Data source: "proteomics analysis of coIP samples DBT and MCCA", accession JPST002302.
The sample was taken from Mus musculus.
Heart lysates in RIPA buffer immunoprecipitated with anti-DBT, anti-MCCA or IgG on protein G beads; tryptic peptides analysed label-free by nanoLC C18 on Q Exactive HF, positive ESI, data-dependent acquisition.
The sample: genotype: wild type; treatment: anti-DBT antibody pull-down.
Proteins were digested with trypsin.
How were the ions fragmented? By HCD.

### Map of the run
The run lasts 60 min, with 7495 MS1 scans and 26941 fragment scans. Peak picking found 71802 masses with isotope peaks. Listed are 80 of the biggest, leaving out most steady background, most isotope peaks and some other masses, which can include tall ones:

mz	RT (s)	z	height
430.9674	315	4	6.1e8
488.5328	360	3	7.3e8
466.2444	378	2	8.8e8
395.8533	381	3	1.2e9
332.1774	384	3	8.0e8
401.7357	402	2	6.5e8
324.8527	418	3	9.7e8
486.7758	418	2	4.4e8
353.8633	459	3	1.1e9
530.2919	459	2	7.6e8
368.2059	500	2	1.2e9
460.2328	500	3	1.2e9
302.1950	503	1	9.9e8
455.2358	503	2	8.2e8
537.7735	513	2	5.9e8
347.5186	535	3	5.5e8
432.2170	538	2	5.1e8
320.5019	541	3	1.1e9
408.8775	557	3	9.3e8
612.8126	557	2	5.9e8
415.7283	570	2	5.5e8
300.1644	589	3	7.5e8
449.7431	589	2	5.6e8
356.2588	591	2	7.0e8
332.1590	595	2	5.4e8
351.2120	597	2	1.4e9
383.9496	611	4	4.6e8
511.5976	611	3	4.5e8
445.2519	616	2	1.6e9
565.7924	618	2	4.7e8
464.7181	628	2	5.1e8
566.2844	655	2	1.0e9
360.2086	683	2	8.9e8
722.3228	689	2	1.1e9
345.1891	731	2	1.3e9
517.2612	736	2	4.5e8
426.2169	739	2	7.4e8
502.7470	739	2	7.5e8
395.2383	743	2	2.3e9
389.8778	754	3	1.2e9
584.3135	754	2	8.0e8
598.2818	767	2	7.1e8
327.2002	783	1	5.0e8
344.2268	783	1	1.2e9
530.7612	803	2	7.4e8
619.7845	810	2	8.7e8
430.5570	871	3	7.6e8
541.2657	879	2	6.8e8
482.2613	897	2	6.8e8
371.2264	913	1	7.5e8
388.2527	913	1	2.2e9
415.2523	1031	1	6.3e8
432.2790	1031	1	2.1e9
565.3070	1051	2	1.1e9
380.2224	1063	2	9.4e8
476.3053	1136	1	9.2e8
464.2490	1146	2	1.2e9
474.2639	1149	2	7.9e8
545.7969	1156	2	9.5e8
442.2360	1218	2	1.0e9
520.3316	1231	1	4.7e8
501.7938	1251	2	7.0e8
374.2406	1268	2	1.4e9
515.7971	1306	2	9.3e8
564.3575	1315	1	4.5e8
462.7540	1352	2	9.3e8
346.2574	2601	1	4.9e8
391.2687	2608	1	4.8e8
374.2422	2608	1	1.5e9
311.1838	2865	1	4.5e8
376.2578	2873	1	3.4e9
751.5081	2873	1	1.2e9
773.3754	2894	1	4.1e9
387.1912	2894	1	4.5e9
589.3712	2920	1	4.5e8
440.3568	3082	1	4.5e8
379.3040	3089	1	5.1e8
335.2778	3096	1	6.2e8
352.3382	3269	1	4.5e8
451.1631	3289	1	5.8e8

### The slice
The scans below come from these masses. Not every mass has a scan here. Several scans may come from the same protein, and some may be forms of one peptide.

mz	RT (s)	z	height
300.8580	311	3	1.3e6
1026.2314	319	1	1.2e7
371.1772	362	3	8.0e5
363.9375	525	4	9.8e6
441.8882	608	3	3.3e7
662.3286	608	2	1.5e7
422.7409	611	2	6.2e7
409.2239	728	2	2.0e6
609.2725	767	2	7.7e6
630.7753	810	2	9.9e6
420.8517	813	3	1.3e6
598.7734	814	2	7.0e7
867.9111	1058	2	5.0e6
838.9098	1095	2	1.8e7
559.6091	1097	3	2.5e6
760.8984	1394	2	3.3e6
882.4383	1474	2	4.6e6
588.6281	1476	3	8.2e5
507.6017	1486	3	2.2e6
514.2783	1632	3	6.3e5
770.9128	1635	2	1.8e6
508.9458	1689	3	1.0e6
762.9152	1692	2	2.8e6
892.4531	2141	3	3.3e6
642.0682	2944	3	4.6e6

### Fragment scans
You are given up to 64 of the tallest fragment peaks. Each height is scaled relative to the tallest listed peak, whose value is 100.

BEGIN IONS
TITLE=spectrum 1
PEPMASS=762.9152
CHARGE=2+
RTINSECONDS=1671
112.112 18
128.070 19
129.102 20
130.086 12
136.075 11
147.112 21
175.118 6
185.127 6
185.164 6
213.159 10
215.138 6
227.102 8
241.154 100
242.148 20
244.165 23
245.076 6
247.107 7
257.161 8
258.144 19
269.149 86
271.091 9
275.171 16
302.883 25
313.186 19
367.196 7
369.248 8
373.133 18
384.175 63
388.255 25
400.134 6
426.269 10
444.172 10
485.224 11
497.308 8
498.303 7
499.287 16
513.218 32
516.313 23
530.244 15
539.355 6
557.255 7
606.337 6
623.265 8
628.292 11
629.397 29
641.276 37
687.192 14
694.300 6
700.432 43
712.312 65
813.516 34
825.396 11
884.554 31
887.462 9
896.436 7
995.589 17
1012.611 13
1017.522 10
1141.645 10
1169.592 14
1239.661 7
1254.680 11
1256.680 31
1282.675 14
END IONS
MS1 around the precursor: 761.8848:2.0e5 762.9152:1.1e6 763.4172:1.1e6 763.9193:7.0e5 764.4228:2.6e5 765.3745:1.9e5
Top hit: [Delta:H(2)C(2)]-IEDEQALALQLQK
Confidence: 90%
Interpreted peaks: [(112.112, "a_1"), (129.102, "y_1-H2O"), (130.086, "y_1-NH3"), (147.112, "y_1"), (185.127, "AL internal"), (241.154, "a_2"), (242.148, "LQ internal"), (245.076, "ED internal"), (257.161, "y_2-H2O"), (258.144, "y_2-NH3"), (269.149, "b_2"), (275.171, "y_2"), (313.186, "QAL internal"), (369.248, "ALAL internal"), (373.133, "DEQ internal"), (384.175, "b_3"), (388.255, "y_3"), (426.269, "LALQ internal"), (444.172, "DEQA internal"), (485.224, "a_4"), (498.303, "y_4-H2O"), (499.287, "y_4-NH3"), (513.218, "b_4"), (516.313, "y_4"), (623.265, "b_5-H2O"), (629.397, "y_5"), (641.276, "b_5"), (694.300, "b_6-H2O"), (700.432, "y_6"), (712.312, "b_6"), (813.516, "y_7"), (825.396, "b_7"), (884.554, "y_8"), (896.436, "b_8"), (995.589, "y_9-NH3"), (1012.611, "y_9"), (1141.645, "y_10"), (1239.661, "y_11-NH3"), (1256.680, "y_11")]

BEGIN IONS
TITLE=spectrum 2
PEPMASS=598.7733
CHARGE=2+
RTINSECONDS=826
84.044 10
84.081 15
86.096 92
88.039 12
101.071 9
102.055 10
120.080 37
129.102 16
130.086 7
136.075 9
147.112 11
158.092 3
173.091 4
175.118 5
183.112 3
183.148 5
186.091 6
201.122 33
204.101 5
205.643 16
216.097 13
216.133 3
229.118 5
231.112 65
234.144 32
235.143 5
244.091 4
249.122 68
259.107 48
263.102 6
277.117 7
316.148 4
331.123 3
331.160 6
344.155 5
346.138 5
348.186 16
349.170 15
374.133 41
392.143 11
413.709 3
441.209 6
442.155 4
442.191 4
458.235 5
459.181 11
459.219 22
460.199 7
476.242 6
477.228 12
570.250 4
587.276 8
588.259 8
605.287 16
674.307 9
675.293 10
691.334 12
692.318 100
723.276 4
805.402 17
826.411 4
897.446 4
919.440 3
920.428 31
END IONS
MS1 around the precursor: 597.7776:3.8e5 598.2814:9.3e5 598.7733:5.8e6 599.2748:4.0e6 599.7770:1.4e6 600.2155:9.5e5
Top hit: EFDISQQN[Deamidated]SK
Confidence: 50%
Runners-up: EFDISQQ[Deamidated]NSK, probability 30%; EFDISQ[Deamidated]QNSK, probability 15%
The doubt is over which residue is modified.
Interpreted peaks for the leading candidate: [(84.044, "imm E-H2O"), (84.081, "imm K-NH3"), (86.096, "imm L/I"), (88.039, "imm D"), (101.071, "imm Q"), (102.055, "a_1"), (120.080, "imm F"), (129.102, "y_1-H2O"), (130.086, "y_1-NH3"), (147.112, "y_1"), (183.112, "IS-H2O internal"), (201.122, "IS internal"), (216.097, "SQ internal"), (216.133, "y_2-H2O"), (229.118, "DI internal"), (234.144, "y_2"), (244.091, "QN[Deamidated] internal"), (249.122, "a_2"), (259.107, "b_2-H2O"), (263.102, "FD internal"), (277.117, "b_2"), (316.148, "DIS internal"), (331.123, "QN[Deamidated]S internal"), (331.160, "y_3-H2O"), (344.155, "SQQ internal"), (349.170, "y_3"), (374.133, "b_3-H2O"), (392.143, "b_3"), (459.181, "SQQN[Deamidated] internal"), (459.219, "y_4-H2O"), (460.199, "y_4-NH3"), (477.228, "y_4"), (587.276, "y_5-H2O"), (588.259, "y_5-NH3"), (605.287, "y_5"), (674.307, "y_6-H2O"), (675.293, "y_6-NH3"), (692.318, "y_6"), (805.402, "y_7"), (920.428, "y_8")]

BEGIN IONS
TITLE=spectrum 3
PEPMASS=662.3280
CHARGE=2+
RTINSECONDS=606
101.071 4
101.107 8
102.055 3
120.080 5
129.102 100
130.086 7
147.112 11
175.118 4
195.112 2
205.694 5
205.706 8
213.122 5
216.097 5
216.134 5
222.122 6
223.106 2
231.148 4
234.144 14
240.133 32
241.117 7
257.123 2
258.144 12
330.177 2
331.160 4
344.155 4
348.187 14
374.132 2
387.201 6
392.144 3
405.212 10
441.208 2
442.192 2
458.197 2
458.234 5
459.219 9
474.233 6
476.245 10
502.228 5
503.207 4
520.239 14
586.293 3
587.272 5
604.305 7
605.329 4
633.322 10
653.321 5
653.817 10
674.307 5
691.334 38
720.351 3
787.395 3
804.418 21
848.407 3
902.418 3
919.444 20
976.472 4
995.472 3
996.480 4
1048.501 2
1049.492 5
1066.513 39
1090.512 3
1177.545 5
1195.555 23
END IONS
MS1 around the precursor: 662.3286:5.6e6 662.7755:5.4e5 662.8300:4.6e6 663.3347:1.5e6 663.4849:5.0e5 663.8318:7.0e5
Top hit: KEFDISQQNSK
Confidence: 99%
Interpreted peaks: [(101.071, "imm Q"), (101.107, "a_1"), (102.055, "imm E"), (120.080, "imm F"), (129.102, "y_1-H2O"), (130.086, "y_1-NH3"), (147.112, "y_1"), (216.097, "SQ internal"), (216.134, "y_2-H2O"), (234.144, "y_2"), (240.133, "b_2-H2O"), (241.117, "b_2-NH3"), (257.123, "QQ internal"), (258.144, "b_2"), (330.177, "y_3-H2O"), (331.160, "y_3-NH3"), (344.155, "SQQ internal"), (348.187, "y_3"), (374.132, "EFD-H2O internal"), (387.201, "b_3-H2O"), (392.144, "EFD internal"), (405.212, "b_3"), (458.197, "SQQN internal"), (458.234, "y_4-H2O"), (459.219, "y_4-NH3"), (476.245, "y_4"), (502.228, "b_4-H2O"), (503.207, "b_4-NH3"), (520.239, "b_4"), (586.293, "y_5-H2O"), (587.272, "y_5-NH3"), (604.305, "y_5"), (605.329, "a_5"), (633.322, "b_5"), (653.321, "precursor-H2O²⁺"), (653.817, "precursor-NH3²⁺"), (674.307, "y_6-NH3"), (691.334, "y_6"), (720.351, "b_6"), (787.395, "y_7-NH3"), (804.418, "y_7"), (848.407, "b_7"), (902.418, "y_8-NH3"), (919.444, "y_8"), (976.472, "b_8"), (1048.501, "y_9-H2O"), (1049.492, "y_9-NH3"), (1066.513, "y_9"), (1090.512, "b_9"), (1177.545, "b_10"), (1195.555, "y_10")]

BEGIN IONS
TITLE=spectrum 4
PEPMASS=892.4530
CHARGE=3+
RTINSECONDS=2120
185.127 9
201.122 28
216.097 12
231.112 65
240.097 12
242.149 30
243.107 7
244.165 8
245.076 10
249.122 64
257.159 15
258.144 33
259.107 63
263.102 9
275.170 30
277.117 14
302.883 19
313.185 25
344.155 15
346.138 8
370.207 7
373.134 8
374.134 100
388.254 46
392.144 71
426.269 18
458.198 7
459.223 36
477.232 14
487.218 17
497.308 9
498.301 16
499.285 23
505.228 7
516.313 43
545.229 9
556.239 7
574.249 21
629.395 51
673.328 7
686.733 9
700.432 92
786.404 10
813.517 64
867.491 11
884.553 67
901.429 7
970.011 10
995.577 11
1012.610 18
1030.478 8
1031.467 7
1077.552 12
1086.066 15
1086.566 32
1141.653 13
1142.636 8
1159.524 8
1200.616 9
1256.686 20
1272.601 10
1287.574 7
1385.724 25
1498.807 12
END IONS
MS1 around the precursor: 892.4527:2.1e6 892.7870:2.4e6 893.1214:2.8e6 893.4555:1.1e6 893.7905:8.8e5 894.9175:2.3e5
Compared with scan 1, this peptide measures about 1150.52 Da heavier. Shared peaks include that scan's y_4, y_5, y_6, y_7, y_8, y_9, y_10 and y_11.
Top hit: EFDISQQNSKIEDEQALALQLQK
Confidence: 99%
Interpreted peaks: [(185.127, "AL internal"), (201.122, "IS internal"), (216.097, "SQ internal"), (242.149, "LQ internal"), (243.107, "QN internal"), (245.076, "ED internal"), (249.122, "a_2"), (257.159, "y_2-H2O"), (258.144, "y_2-NH3"), (259.107, "b_2-H2O"), (263.102, "FD internal"), (275.170, "y_2"), (277.117, "b_2"), (313.185, "QAL internal"), (344.155, "SQQ internal"), (370.207, "QLQ internal"), (373.134, "DEQ internal"), (374.134, "b_3-H2O"), (388.254, "y_3"), (392.144, "b_3"), (426.269, "LALQ internal"), (458.198, "SQQN internal"), (477.232, "a_4"), (487.218, "b_4-H2O"), (498.301, "y_9-NH3²⁺"), (499.285, "y_4-NH3"), (505.228, "b_4"), (516.313, "y_4"), (574.249, "b_5-H2O"), (629.395, "y_5"), (700.432, "y_6"), (813.517, "y_7"), (884.553, "y_8"), (970.011, "y_17-NH3²⁺"), (995.577, "y_9-NH3"), (1012.610, "y_9"), (1077.552, "y_19-NH3²⁺"), (1086.066, "y_19²⁺"), (1086.566, "y_19²⁺ iso1"), (1141.653, "y_10"), (1159.524, "b_10-H2O"), (1256.686, "y_11"), (1385.724, "y_12"), (1498.807, "y_13")]

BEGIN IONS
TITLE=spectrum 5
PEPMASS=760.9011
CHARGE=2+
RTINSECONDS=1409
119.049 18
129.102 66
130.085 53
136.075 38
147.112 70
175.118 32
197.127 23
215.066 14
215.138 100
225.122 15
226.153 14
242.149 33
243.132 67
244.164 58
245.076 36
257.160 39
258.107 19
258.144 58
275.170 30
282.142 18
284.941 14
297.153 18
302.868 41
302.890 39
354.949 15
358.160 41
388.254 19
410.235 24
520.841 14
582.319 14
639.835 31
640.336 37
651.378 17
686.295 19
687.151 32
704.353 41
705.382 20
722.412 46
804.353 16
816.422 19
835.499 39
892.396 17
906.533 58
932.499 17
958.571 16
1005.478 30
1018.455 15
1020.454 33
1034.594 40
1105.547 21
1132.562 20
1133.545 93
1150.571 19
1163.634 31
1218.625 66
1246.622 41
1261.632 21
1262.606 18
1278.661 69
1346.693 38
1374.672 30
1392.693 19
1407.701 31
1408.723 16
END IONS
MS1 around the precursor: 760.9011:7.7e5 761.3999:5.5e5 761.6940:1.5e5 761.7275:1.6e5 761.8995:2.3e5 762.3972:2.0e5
Top hit: no confident match

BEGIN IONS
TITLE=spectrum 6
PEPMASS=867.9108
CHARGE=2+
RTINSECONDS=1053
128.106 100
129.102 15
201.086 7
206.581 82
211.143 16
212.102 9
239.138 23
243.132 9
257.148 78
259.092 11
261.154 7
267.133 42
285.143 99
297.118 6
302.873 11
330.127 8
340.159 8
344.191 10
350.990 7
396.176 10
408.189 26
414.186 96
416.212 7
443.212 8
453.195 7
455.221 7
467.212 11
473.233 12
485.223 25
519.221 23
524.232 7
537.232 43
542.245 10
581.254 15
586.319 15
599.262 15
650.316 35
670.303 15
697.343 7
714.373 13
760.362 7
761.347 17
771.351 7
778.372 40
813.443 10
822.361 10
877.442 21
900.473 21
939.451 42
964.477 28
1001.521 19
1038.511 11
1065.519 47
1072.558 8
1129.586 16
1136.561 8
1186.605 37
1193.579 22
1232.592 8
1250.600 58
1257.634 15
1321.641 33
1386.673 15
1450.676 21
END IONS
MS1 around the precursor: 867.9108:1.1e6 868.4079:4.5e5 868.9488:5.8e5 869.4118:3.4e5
Top hit: [Acetyl]-LEEAGGATSVQIEM[Oxidation]NK
Confidence: 50%
Interpreted peaks: [(128.106, "a_1"), (129.102, "y_1-H2O"), (201.086, "EA internal"), (243.132, "IE internal"), (257.148, "a_2"), (259.092, "EE internal"), (261.154, "y_2"), (267.133, "b_2-H2O"), (285.143, "b_2"), (330.127, "EEA internal"), (344.191, "y_3-CH4SO"), (396.176, "b_3-H2O"), (408.189, "y_3"), (414.186, "b_3"), (416.212, "TSVQ internal"), (467.212, "b_4-H2O"), (473.233, "y_4-CH4SO"), (485.223, "b_4"), (519.221, "y_4-H2O"), (524.232, "b_5-H2O"), (537.232, "y_4"), (542.245, "b_5"), (581.254, "b_6-H2O"), (586.319, "y_5-CH4SO"), (599.262, "b_6"), (650.316, "y_5"), (670.303, "b_7"), (714.373, "y_6-CH4SO"), (760.362, "y_6-H2O"), (761.347, "y_6-NH3"), (771.351, "b_8"), (778.372, "y_6"), (813.443, "y_7-CH4SO"), (877.442, "y_7"), (900.473, "y_8-CH4SO"), (964.477, "y_8"), (1001.521, "y_9-CH4SO"), (1065.519, "y_9"), (1072.558, "y_10-CH4SO"), (1129.586, "y_11-CH4SO"), (1136.561, "y_10"), (1186.605, "y_12-CH4SO"), (1193.579, "y_11"), (1232.592, "y_12-H2O"), (1250.600, "y_12"), (1257.634, "y_13-CH4SO"), (1321.641, "y_13"), (1386.673, "y_14-CH4SO"), (1450.676, "y_14")]

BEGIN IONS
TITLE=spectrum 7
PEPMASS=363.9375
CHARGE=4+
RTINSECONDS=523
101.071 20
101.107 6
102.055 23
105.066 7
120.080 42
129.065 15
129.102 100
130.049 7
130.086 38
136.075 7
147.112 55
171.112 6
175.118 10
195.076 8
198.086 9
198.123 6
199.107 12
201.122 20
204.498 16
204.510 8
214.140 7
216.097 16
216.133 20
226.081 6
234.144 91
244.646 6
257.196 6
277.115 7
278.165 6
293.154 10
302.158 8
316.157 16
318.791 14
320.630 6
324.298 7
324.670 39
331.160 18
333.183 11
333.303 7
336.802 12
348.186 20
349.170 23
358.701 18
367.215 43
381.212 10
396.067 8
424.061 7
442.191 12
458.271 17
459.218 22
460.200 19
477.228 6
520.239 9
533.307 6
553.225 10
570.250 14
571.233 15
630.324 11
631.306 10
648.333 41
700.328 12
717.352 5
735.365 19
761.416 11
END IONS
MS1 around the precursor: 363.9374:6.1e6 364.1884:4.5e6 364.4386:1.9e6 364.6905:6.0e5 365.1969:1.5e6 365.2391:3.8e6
Top hit: KKEFDISQQN[Deamidated]SK
Confidence: 80%
Runners-up: KKEFDISQQ[Deamidated]NSK, probability 20%
The doubt is over which residue is modified.
Interpreted peaks for the leading candidate: [(101.071, "imm Q"), (101.107, "a_1"), (102.055, "imm E"), (120.080, "imm F"), (129.102, "b_2²⁺"), (130.086, "y_1-NH3"), (147.112, "y_1"), (198.086, "SQ-H2O internal"), (201.122, "IS internal"), (216.097, "SQ internal"), (216.133, "y_2-H2O"), (234.144, "y_2"), (257.196, "b_2"), (277.115, "EF internal"), (316.157, "b_5-NH3²⁺"), (324.670, "b_5²⁺"), (331.160, "y_3-H2O"), (349.170, "y_3"), (381.212, "b_6²⁺"), (459.218, "y_4-H2O"), (460.200, "y_4-NH3"), (477.228, "y_4"), (520.239, "KEFD internal"), (533.307, "b_4"), (630.324, "b_5-H2O"), (631.306, "b_5-NH3"), (648.333, "b_5"), (761.416, "b_6")]

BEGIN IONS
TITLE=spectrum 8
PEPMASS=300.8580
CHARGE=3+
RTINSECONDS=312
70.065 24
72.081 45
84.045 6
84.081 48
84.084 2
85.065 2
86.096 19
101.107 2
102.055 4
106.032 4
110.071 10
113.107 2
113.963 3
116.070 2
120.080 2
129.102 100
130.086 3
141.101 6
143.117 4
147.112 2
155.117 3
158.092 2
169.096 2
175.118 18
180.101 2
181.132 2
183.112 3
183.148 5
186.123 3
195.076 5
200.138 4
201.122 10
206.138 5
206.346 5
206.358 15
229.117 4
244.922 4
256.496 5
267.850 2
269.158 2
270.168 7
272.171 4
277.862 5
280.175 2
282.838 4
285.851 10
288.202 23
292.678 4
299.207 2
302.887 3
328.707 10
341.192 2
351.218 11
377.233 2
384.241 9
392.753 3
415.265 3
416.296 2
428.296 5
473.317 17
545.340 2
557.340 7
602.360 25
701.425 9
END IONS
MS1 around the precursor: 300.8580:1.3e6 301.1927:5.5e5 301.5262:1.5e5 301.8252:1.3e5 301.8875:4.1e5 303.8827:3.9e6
Top hit: AKVEK[Carbamidomethyl]LR
Confidence: 75%
Interpreted peaks: [(72.081, "imm V"), (84.045, "imm E-H2O"), (84.081, "imm K-NH3"), (86.096, "imm L/I"), (101.107, "imm K"), (102.055, "imm E"), (141.101, "b_3-H2O²⁺"), (158.092, "y_1-NH3"), (175.118, "y_1"), (183.112, "b_2-NH3"), (200.138, "b_2"), (288.202, "y_2"), (292.678, "y_4-H2O²⁺"), (299.207, "b_3"), (351.218, "y_5²⁺"), (415.265, "y_6²⁺"), (473.317, "y_3"), (602.360, "y_4"), (701.425, "y_5")]

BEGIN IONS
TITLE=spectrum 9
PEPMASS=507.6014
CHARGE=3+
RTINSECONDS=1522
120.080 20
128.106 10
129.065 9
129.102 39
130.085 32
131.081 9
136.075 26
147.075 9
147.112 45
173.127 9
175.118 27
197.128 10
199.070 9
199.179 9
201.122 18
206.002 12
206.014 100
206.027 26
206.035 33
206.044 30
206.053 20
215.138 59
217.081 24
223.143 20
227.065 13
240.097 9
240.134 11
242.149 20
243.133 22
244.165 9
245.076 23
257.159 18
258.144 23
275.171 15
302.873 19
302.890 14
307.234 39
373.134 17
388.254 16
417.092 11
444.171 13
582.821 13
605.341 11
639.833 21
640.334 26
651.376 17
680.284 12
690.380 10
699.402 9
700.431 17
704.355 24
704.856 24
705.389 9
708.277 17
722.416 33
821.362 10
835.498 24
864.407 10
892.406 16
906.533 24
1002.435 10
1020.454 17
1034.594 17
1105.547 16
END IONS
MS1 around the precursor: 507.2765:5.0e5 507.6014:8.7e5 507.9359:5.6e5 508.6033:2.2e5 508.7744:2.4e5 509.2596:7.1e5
Top hit: no reliable match

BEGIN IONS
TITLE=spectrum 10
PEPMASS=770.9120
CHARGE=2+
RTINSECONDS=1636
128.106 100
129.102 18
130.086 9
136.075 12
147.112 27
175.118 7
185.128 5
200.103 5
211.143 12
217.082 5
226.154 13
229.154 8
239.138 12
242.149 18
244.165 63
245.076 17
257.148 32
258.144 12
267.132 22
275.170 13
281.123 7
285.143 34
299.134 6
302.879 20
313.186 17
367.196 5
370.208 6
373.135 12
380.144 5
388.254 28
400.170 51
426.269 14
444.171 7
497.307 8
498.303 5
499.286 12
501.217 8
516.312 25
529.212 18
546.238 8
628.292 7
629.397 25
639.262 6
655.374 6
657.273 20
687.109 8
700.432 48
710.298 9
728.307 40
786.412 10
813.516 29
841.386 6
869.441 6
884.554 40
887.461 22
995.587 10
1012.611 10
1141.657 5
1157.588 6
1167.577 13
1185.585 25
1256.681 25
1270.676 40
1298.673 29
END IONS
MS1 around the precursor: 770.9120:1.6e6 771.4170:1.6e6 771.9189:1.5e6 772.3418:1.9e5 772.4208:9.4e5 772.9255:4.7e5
Relative to scan 1, this peptide measures about 15.99 Da heavier. Shared peaks include scan 1's y_4, y_5, y_6, y_7, y_8, y_9, y_10 and y_11. Shifted by that mass: that scan's b_2 to 285.143, b_3 to 400.170, b_4 to 529.212, b_5 to 657.273, b_6 to 728.307.
Top hit: [Acetyl]-IEDEQALALQLQK
Confidence: 90%
Interpreted peaks: [(128.106, "a_1"), (129.102, "y_1-H2O"), (130.086, "y_1-NH3"), (147.112, "y_1"), (185.128, "AL internal"), (200.103, "QA internal"), (217.082, "ED-CO internal"), (242.149, "LQ internal"), (245.076, "ED internal"), (257.148, "a_2"), (258.144, "y_2-NH3"), (267.132, "b_2-H2O"), (275.170, "y_2"), (285.143, "b_2"), (313.186, "QAL internal"), (370.208, "QLQ internal"), (373.135, "DEQ internal"), (388.254, "y_3"), (400.170, "b_3"), (426.269, "LALQ internal"), (444.171, "DEQA internal"), (498.303, "y_4-H2O"), (499.286, "y_4-NH3"), (501.217, "a_4"), (516.312, "y_4"), (529.212, "b_4"), (629.397, "y_5"), (639.262, "b_5-H2O"), (657.273, "b_5"), (700.432, "y_6"), (710.298, "b_6-H2O"), (728.307, "b_6"), (813.516, "y_7"), (841.386, "b_7"), (884.554, "y_8"), (995.587, "y_9-NH3"), (1012.611, "y_9"), (1141.657, "y_10"), (1256.681, "y_11")]

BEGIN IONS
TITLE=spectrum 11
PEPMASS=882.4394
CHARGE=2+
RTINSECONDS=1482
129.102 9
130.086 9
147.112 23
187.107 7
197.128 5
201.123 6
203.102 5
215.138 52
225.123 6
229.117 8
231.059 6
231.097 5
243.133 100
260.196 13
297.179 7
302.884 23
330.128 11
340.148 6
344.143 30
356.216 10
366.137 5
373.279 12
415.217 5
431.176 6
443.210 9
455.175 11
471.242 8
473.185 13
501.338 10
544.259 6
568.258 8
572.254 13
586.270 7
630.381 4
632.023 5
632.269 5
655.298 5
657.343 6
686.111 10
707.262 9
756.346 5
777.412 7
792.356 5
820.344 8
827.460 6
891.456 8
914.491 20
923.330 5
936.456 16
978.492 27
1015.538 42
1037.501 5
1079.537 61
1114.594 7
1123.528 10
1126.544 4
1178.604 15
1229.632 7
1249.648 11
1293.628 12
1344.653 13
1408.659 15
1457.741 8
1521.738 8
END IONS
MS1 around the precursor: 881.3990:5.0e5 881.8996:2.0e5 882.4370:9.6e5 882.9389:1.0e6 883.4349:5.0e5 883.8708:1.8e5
Top hit: LELDDVTSNM[Oxidation]EQIIK
Confidence: 99%
Interpreted peaks: [(129.102, "y_1-H2O"), (130.086, "y_1-NH3"), (147.112, "y_1"), (201.123, "VT internal"), (215.138, "a_2"), (225.123, "b_2-H2O"), (229.117, "LD internal"), (231.059, "DD internal"), (243.133, "b_2"), (260.196, "y_2"), (330.128, "DDV internal"), (344.143, "LDD internal"), (356.216, "b_3"), (373.279, "y_3"), (431.176, "DDVT internal"), (443.210, "LDDV internal"), (471.242, "b_4"), (473.185, "ELDD internal"), (501.338, "y_4"), (568.258, "b_5-H2O"), (586.270, "b_5"), (630.381, "y_5"), (777.412, "y_6"), (827.460, "y_7-CH4SO"), (891.456, "y_7"), (914.491, "y_8-CH4SO"), (978.492, "y_8"), (1015.538, "y_9-CH4SO"), (1079.537, "y_9"), (1178.604, "y_10"), (1229.632, "y_11-CH4SO"), (1293.628, "y_11"), (1344.653, "y_12-CH4SO"), (1408.659, "y_12"), (1457.741, "y_13-CH4SO"), (1521.738, "y_13")]

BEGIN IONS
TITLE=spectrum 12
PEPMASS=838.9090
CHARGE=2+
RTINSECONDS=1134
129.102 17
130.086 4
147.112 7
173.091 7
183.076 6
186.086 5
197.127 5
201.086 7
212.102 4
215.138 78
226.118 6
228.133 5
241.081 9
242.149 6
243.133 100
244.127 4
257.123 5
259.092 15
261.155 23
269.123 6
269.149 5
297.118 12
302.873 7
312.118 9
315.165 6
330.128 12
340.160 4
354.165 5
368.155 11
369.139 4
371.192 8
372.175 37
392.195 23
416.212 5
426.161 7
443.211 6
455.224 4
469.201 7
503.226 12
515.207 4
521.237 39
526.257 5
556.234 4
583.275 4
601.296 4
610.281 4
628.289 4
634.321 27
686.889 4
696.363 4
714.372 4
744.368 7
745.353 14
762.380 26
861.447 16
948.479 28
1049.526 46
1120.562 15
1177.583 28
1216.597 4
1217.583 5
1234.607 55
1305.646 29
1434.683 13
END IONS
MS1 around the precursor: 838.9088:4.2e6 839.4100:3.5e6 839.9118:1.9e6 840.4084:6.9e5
Top hit: LEEAGGATSVQIEMNK
Confidence: 99%
Interpreted peaks: [(129.102, "y_1-H2O"), (130.086, "y_1-NH3"), (147.112, "y_1"), (173.091, "AT internal"), (183.076, "EA-H2O internal"), (186.086, "AGG internal"), (201.086, "EA internal"), (215.138, "a_2"), (228.133, "VQ internal"), (241.081, "EE-H2O internal"), (242.149, "QI internal"), (243.133, "b_2"), (244.127, "y_2-NH3"), (257.123, "AGGA internal"), (259.092, "EE internal"), (261.155, "y_2"), (312.118, "EEA-H2O internal"), (315.165, "SVQ internal"), (330.128, "EEA internal"), (354.165, "b_3-H2O"), (371.192, "QIE internal"), (372.175, "b_3"), (392.195, "y_3"), (416.212, "TSVQ internal"), (443.211, "b_4"), (503.226, "y_4-H2O"), (521.237, "y_4"), (610.281, "b_7-H2O"), (628.289, "b_7"), (634.321, "y_5"), (744.368, "y_6-H2O"), (745.353, "y_6-NH3"), (762.380, "y_6"), (861.447, "y_7"), (948.479, "y_8"), (1049.526, "y_9"), (1120.562, "y_10"), (1177.583, "y_11"), (1216.597, "y_12-H2O"), (1217.583, "y_12-NH3"), (1234.607, "y_12"), (1305.646, "y_13"), (1434.683, "y_14")]

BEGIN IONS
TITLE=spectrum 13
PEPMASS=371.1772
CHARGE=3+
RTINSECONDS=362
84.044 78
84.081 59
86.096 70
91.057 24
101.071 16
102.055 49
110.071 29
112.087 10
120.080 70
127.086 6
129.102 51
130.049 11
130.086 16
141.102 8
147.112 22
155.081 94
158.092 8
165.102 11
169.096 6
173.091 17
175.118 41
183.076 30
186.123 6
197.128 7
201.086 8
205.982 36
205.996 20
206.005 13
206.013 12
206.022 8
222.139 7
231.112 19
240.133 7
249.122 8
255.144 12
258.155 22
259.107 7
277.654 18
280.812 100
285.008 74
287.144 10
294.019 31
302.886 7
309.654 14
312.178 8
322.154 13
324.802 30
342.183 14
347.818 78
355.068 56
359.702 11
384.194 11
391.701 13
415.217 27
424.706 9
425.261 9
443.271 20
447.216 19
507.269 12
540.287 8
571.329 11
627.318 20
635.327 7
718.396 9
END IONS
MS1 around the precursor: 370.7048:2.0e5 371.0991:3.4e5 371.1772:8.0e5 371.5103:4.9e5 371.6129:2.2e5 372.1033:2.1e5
Top hit: EAEFQK[Carbamidomethyl]M[Oxidation]R
Confidence: 75%
Interpreted peaks: [(84.044, "imm E-H2O"), (101.071, "imm Q"), (102.055, "a_1"), (112.087, "imm R-NH3"), (120.080, "imm F"), (158.092, "y_1-NH3"), (173.091, "a_2"), (175.118, "y_1"), (183.076, "b_2-H2O"), (201.086, "b_2"), (258.155, "y_2-CH4SO"), (309.654, "y_4-NH3²⁺"), (322.154, "y_2"), (359.702, "y_5-CH4SO²⁺"), (391.701, "y_5²⁺"), (443.271, "y_3-CH4SO"), (447.216, "y_6-H2O²⁺"), (507.269, "y_3"), (571.329, "y_4-CH4SO"), (635.327, "y_4"), (718.396, "y_5-CH4SO")]

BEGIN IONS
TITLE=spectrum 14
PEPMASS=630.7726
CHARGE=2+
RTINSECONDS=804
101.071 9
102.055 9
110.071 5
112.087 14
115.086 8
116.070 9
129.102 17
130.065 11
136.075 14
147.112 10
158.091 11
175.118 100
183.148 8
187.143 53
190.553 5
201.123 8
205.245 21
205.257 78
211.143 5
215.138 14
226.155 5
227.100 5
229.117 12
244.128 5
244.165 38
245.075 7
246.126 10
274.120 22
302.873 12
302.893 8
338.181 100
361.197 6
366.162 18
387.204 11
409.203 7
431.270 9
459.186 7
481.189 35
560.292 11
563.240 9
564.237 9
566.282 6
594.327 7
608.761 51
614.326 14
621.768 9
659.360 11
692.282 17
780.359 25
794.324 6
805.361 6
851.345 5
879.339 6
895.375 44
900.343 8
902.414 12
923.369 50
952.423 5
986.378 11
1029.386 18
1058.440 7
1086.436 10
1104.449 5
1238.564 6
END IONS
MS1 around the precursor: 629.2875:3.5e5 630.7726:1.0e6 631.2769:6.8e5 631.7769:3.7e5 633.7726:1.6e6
Top hit: TLEDQANEYR with a sodium ion in place of a proton (+21.982 Da); the site is not settled
Confidence: 90%
Interpreted peaks: [(101.071, "imm Q"), (102.055, "imm E"), (112.087, "imm R-NH3"), (136.075, "imm Y"), (158.091, "y_1-NH3"), (175.118, "y_1"), (187.143, "a_2"), (215.138, "b_2"), (338.181, "y_2"), (366.162, "b_3"), (481.189, "b_4"), (564.237, "y_4-NH3"), (621.768, "precursor-H2O²⁺"), (780.359, "y_6"), (794.324, "b_7"), (895.375, "a_8"), (923.369, "b_8"), (1029.386, "y_8-NH3"), (1058.440, "a_9"), (1086.436, "b_9")]

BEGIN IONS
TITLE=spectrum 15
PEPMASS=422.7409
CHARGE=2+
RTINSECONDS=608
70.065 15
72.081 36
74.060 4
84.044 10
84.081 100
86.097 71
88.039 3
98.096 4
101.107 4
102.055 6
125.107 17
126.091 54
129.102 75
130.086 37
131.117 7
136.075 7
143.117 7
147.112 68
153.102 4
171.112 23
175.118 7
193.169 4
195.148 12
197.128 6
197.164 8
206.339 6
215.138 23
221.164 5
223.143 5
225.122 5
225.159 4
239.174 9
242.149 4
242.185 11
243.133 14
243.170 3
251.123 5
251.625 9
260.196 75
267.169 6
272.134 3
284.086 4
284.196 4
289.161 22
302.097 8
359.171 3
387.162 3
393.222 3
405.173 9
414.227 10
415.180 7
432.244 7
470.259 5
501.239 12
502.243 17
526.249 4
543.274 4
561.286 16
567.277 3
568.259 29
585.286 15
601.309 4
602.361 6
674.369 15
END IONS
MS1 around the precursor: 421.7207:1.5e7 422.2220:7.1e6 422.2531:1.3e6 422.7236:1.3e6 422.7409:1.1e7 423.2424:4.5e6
Top hit: [Acetyl]-KLEGDLK
Confidence: 90%
Interpreted peaks: [(84.044, "imm E-H2O"), (84.081, "imm K-NH3"), (86.097, "imm L/I"), (88.039, "imm D"), (101.107, "imm K"), (102.055, "imm E"), (129.102, "y_1-H2O"), (130.086, "y_1-NH3"), (143.117, "a_1"), (147.112, "y_1"), (171.112, "b_1"), (215.138, "LE-CO internal"), (225.122, "LE-H2O internal"), (242.185, "y_2-H2O"), (243.133, "LE internal"), (243.170, "y_2-NH3"), (260.196, "y_2"), (267.169, "b_2-NH3"), (284.086, "EGD-H2O internal"), (284.196, "b_2"), (302.097, "EGD internal"), (414.227, "precursor-NH3²⁺"), (415.180, "LEGD internal"), (432.244, "y_4"), (470.259, "b_4"), (543.274, "y_5-H2O"), (561.286, "y_5"), (567.277, "b_5-H2O"), (568.259, "b_5-NH3"), (585.286, "b_5"), (674.369, "y_6")]

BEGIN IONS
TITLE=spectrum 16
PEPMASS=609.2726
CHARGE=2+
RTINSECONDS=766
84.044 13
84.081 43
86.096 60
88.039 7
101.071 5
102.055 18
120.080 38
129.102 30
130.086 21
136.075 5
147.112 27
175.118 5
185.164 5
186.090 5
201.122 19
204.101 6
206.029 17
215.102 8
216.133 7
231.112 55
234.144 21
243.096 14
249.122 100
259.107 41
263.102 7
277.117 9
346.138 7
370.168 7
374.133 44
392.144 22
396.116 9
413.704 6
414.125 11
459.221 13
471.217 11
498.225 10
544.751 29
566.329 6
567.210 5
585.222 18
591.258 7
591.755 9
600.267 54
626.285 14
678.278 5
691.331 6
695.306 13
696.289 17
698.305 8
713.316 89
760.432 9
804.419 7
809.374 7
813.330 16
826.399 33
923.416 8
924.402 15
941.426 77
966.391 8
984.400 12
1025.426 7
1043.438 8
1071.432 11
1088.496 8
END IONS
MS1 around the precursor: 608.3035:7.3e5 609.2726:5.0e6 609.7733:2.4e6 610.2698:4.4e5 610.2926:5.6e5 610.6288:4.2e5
Top hit: unassigned

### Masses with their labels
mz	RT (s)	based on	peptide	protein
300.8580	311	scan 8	AKVEK[Carbamidomethyl]LR (uncertain)	Myh6 (or a close relative), if the peptide is right
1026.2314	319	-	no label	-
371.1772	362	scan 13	EAEFQK[Carbamidomethyl]M[Oxidation]R (uncertain)	Myh6 (or a close relative), if the peptide is right
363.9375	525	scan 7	KKEFDISQQN[Deamidated]SK (site uncertain)	Myh6
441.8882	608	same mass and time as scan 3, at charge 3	KEFDISQQNSK	Myh6
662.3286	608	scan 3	KEFDISQQNSK	Myh6
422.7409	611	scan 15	[Acetyl]-KLEGDLK	Myh6 (or a close relative)
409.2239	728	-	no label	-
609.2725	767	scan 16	no label	-
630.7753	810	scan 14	TLEDQANEYR + a sodium ion in place of a proton (+21.982 Da) (site open)	Myh6
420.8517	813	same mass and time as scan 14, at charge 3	TLEDQANEYR plus a sodium ion in place of a proton (+21.982 Da), site not determined	Myh6
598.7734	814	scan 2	EFDISQQN[Deamidated]SK (site uncertain)	Myh6
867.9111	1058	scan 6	[Acetyl]-LEEAGGATSVQIEM[Oxidation]NK (only a guess)	Myh6 (or a close relative), if the peptide is right
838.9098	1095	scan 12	LEEAGGATSVQIEMNK	Myh6 (or a close relative)
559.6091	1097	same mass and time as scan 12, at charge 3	LEEAGGATSVQIEMNK	Myh6 (or a close relative)
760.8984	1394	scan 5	no label	-
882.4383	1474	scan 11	LELDDVTSNM[Oxidation]EQIIK	Myh6 (or a close relative)
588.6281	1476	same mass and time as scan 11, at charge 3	LELDDVTSNM[Oxidation]EQIIK	Myh6 (or a close relative)
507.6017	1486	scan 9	no label	-
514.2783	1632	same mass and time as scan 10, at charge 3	[Acetyl]-IEDEQALALQLQK	Myh6
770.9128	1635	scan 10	[Acetyl]-IEDEQALALQLQK	Myh6
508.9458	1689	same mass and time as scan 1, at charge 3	[Delta:H(2)C(2)]-IEDEQALALQLQK	Myh6
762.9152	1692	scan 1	[Delta:H(2)C(2)]-IEDEQALALQLQK	Myh6
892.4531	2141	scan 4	EFDISQQNSKIEDEQALALQLQK	Myh6
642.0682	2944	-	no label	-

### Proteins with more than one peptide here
- Scans 1, 2, 3, 4, 7, 10, 11, 12, 14 and 15: 9 peptides of Myosin-6 (Myh6, Q02566). These scans cover residues 1056-1062, 1084-1108, 1152-1167, 1228-1242 and 1253-1262 of its 1938 residues. 3 of the peptides could also come from a close relative. Scans 6, 8 and 13 may belong here too.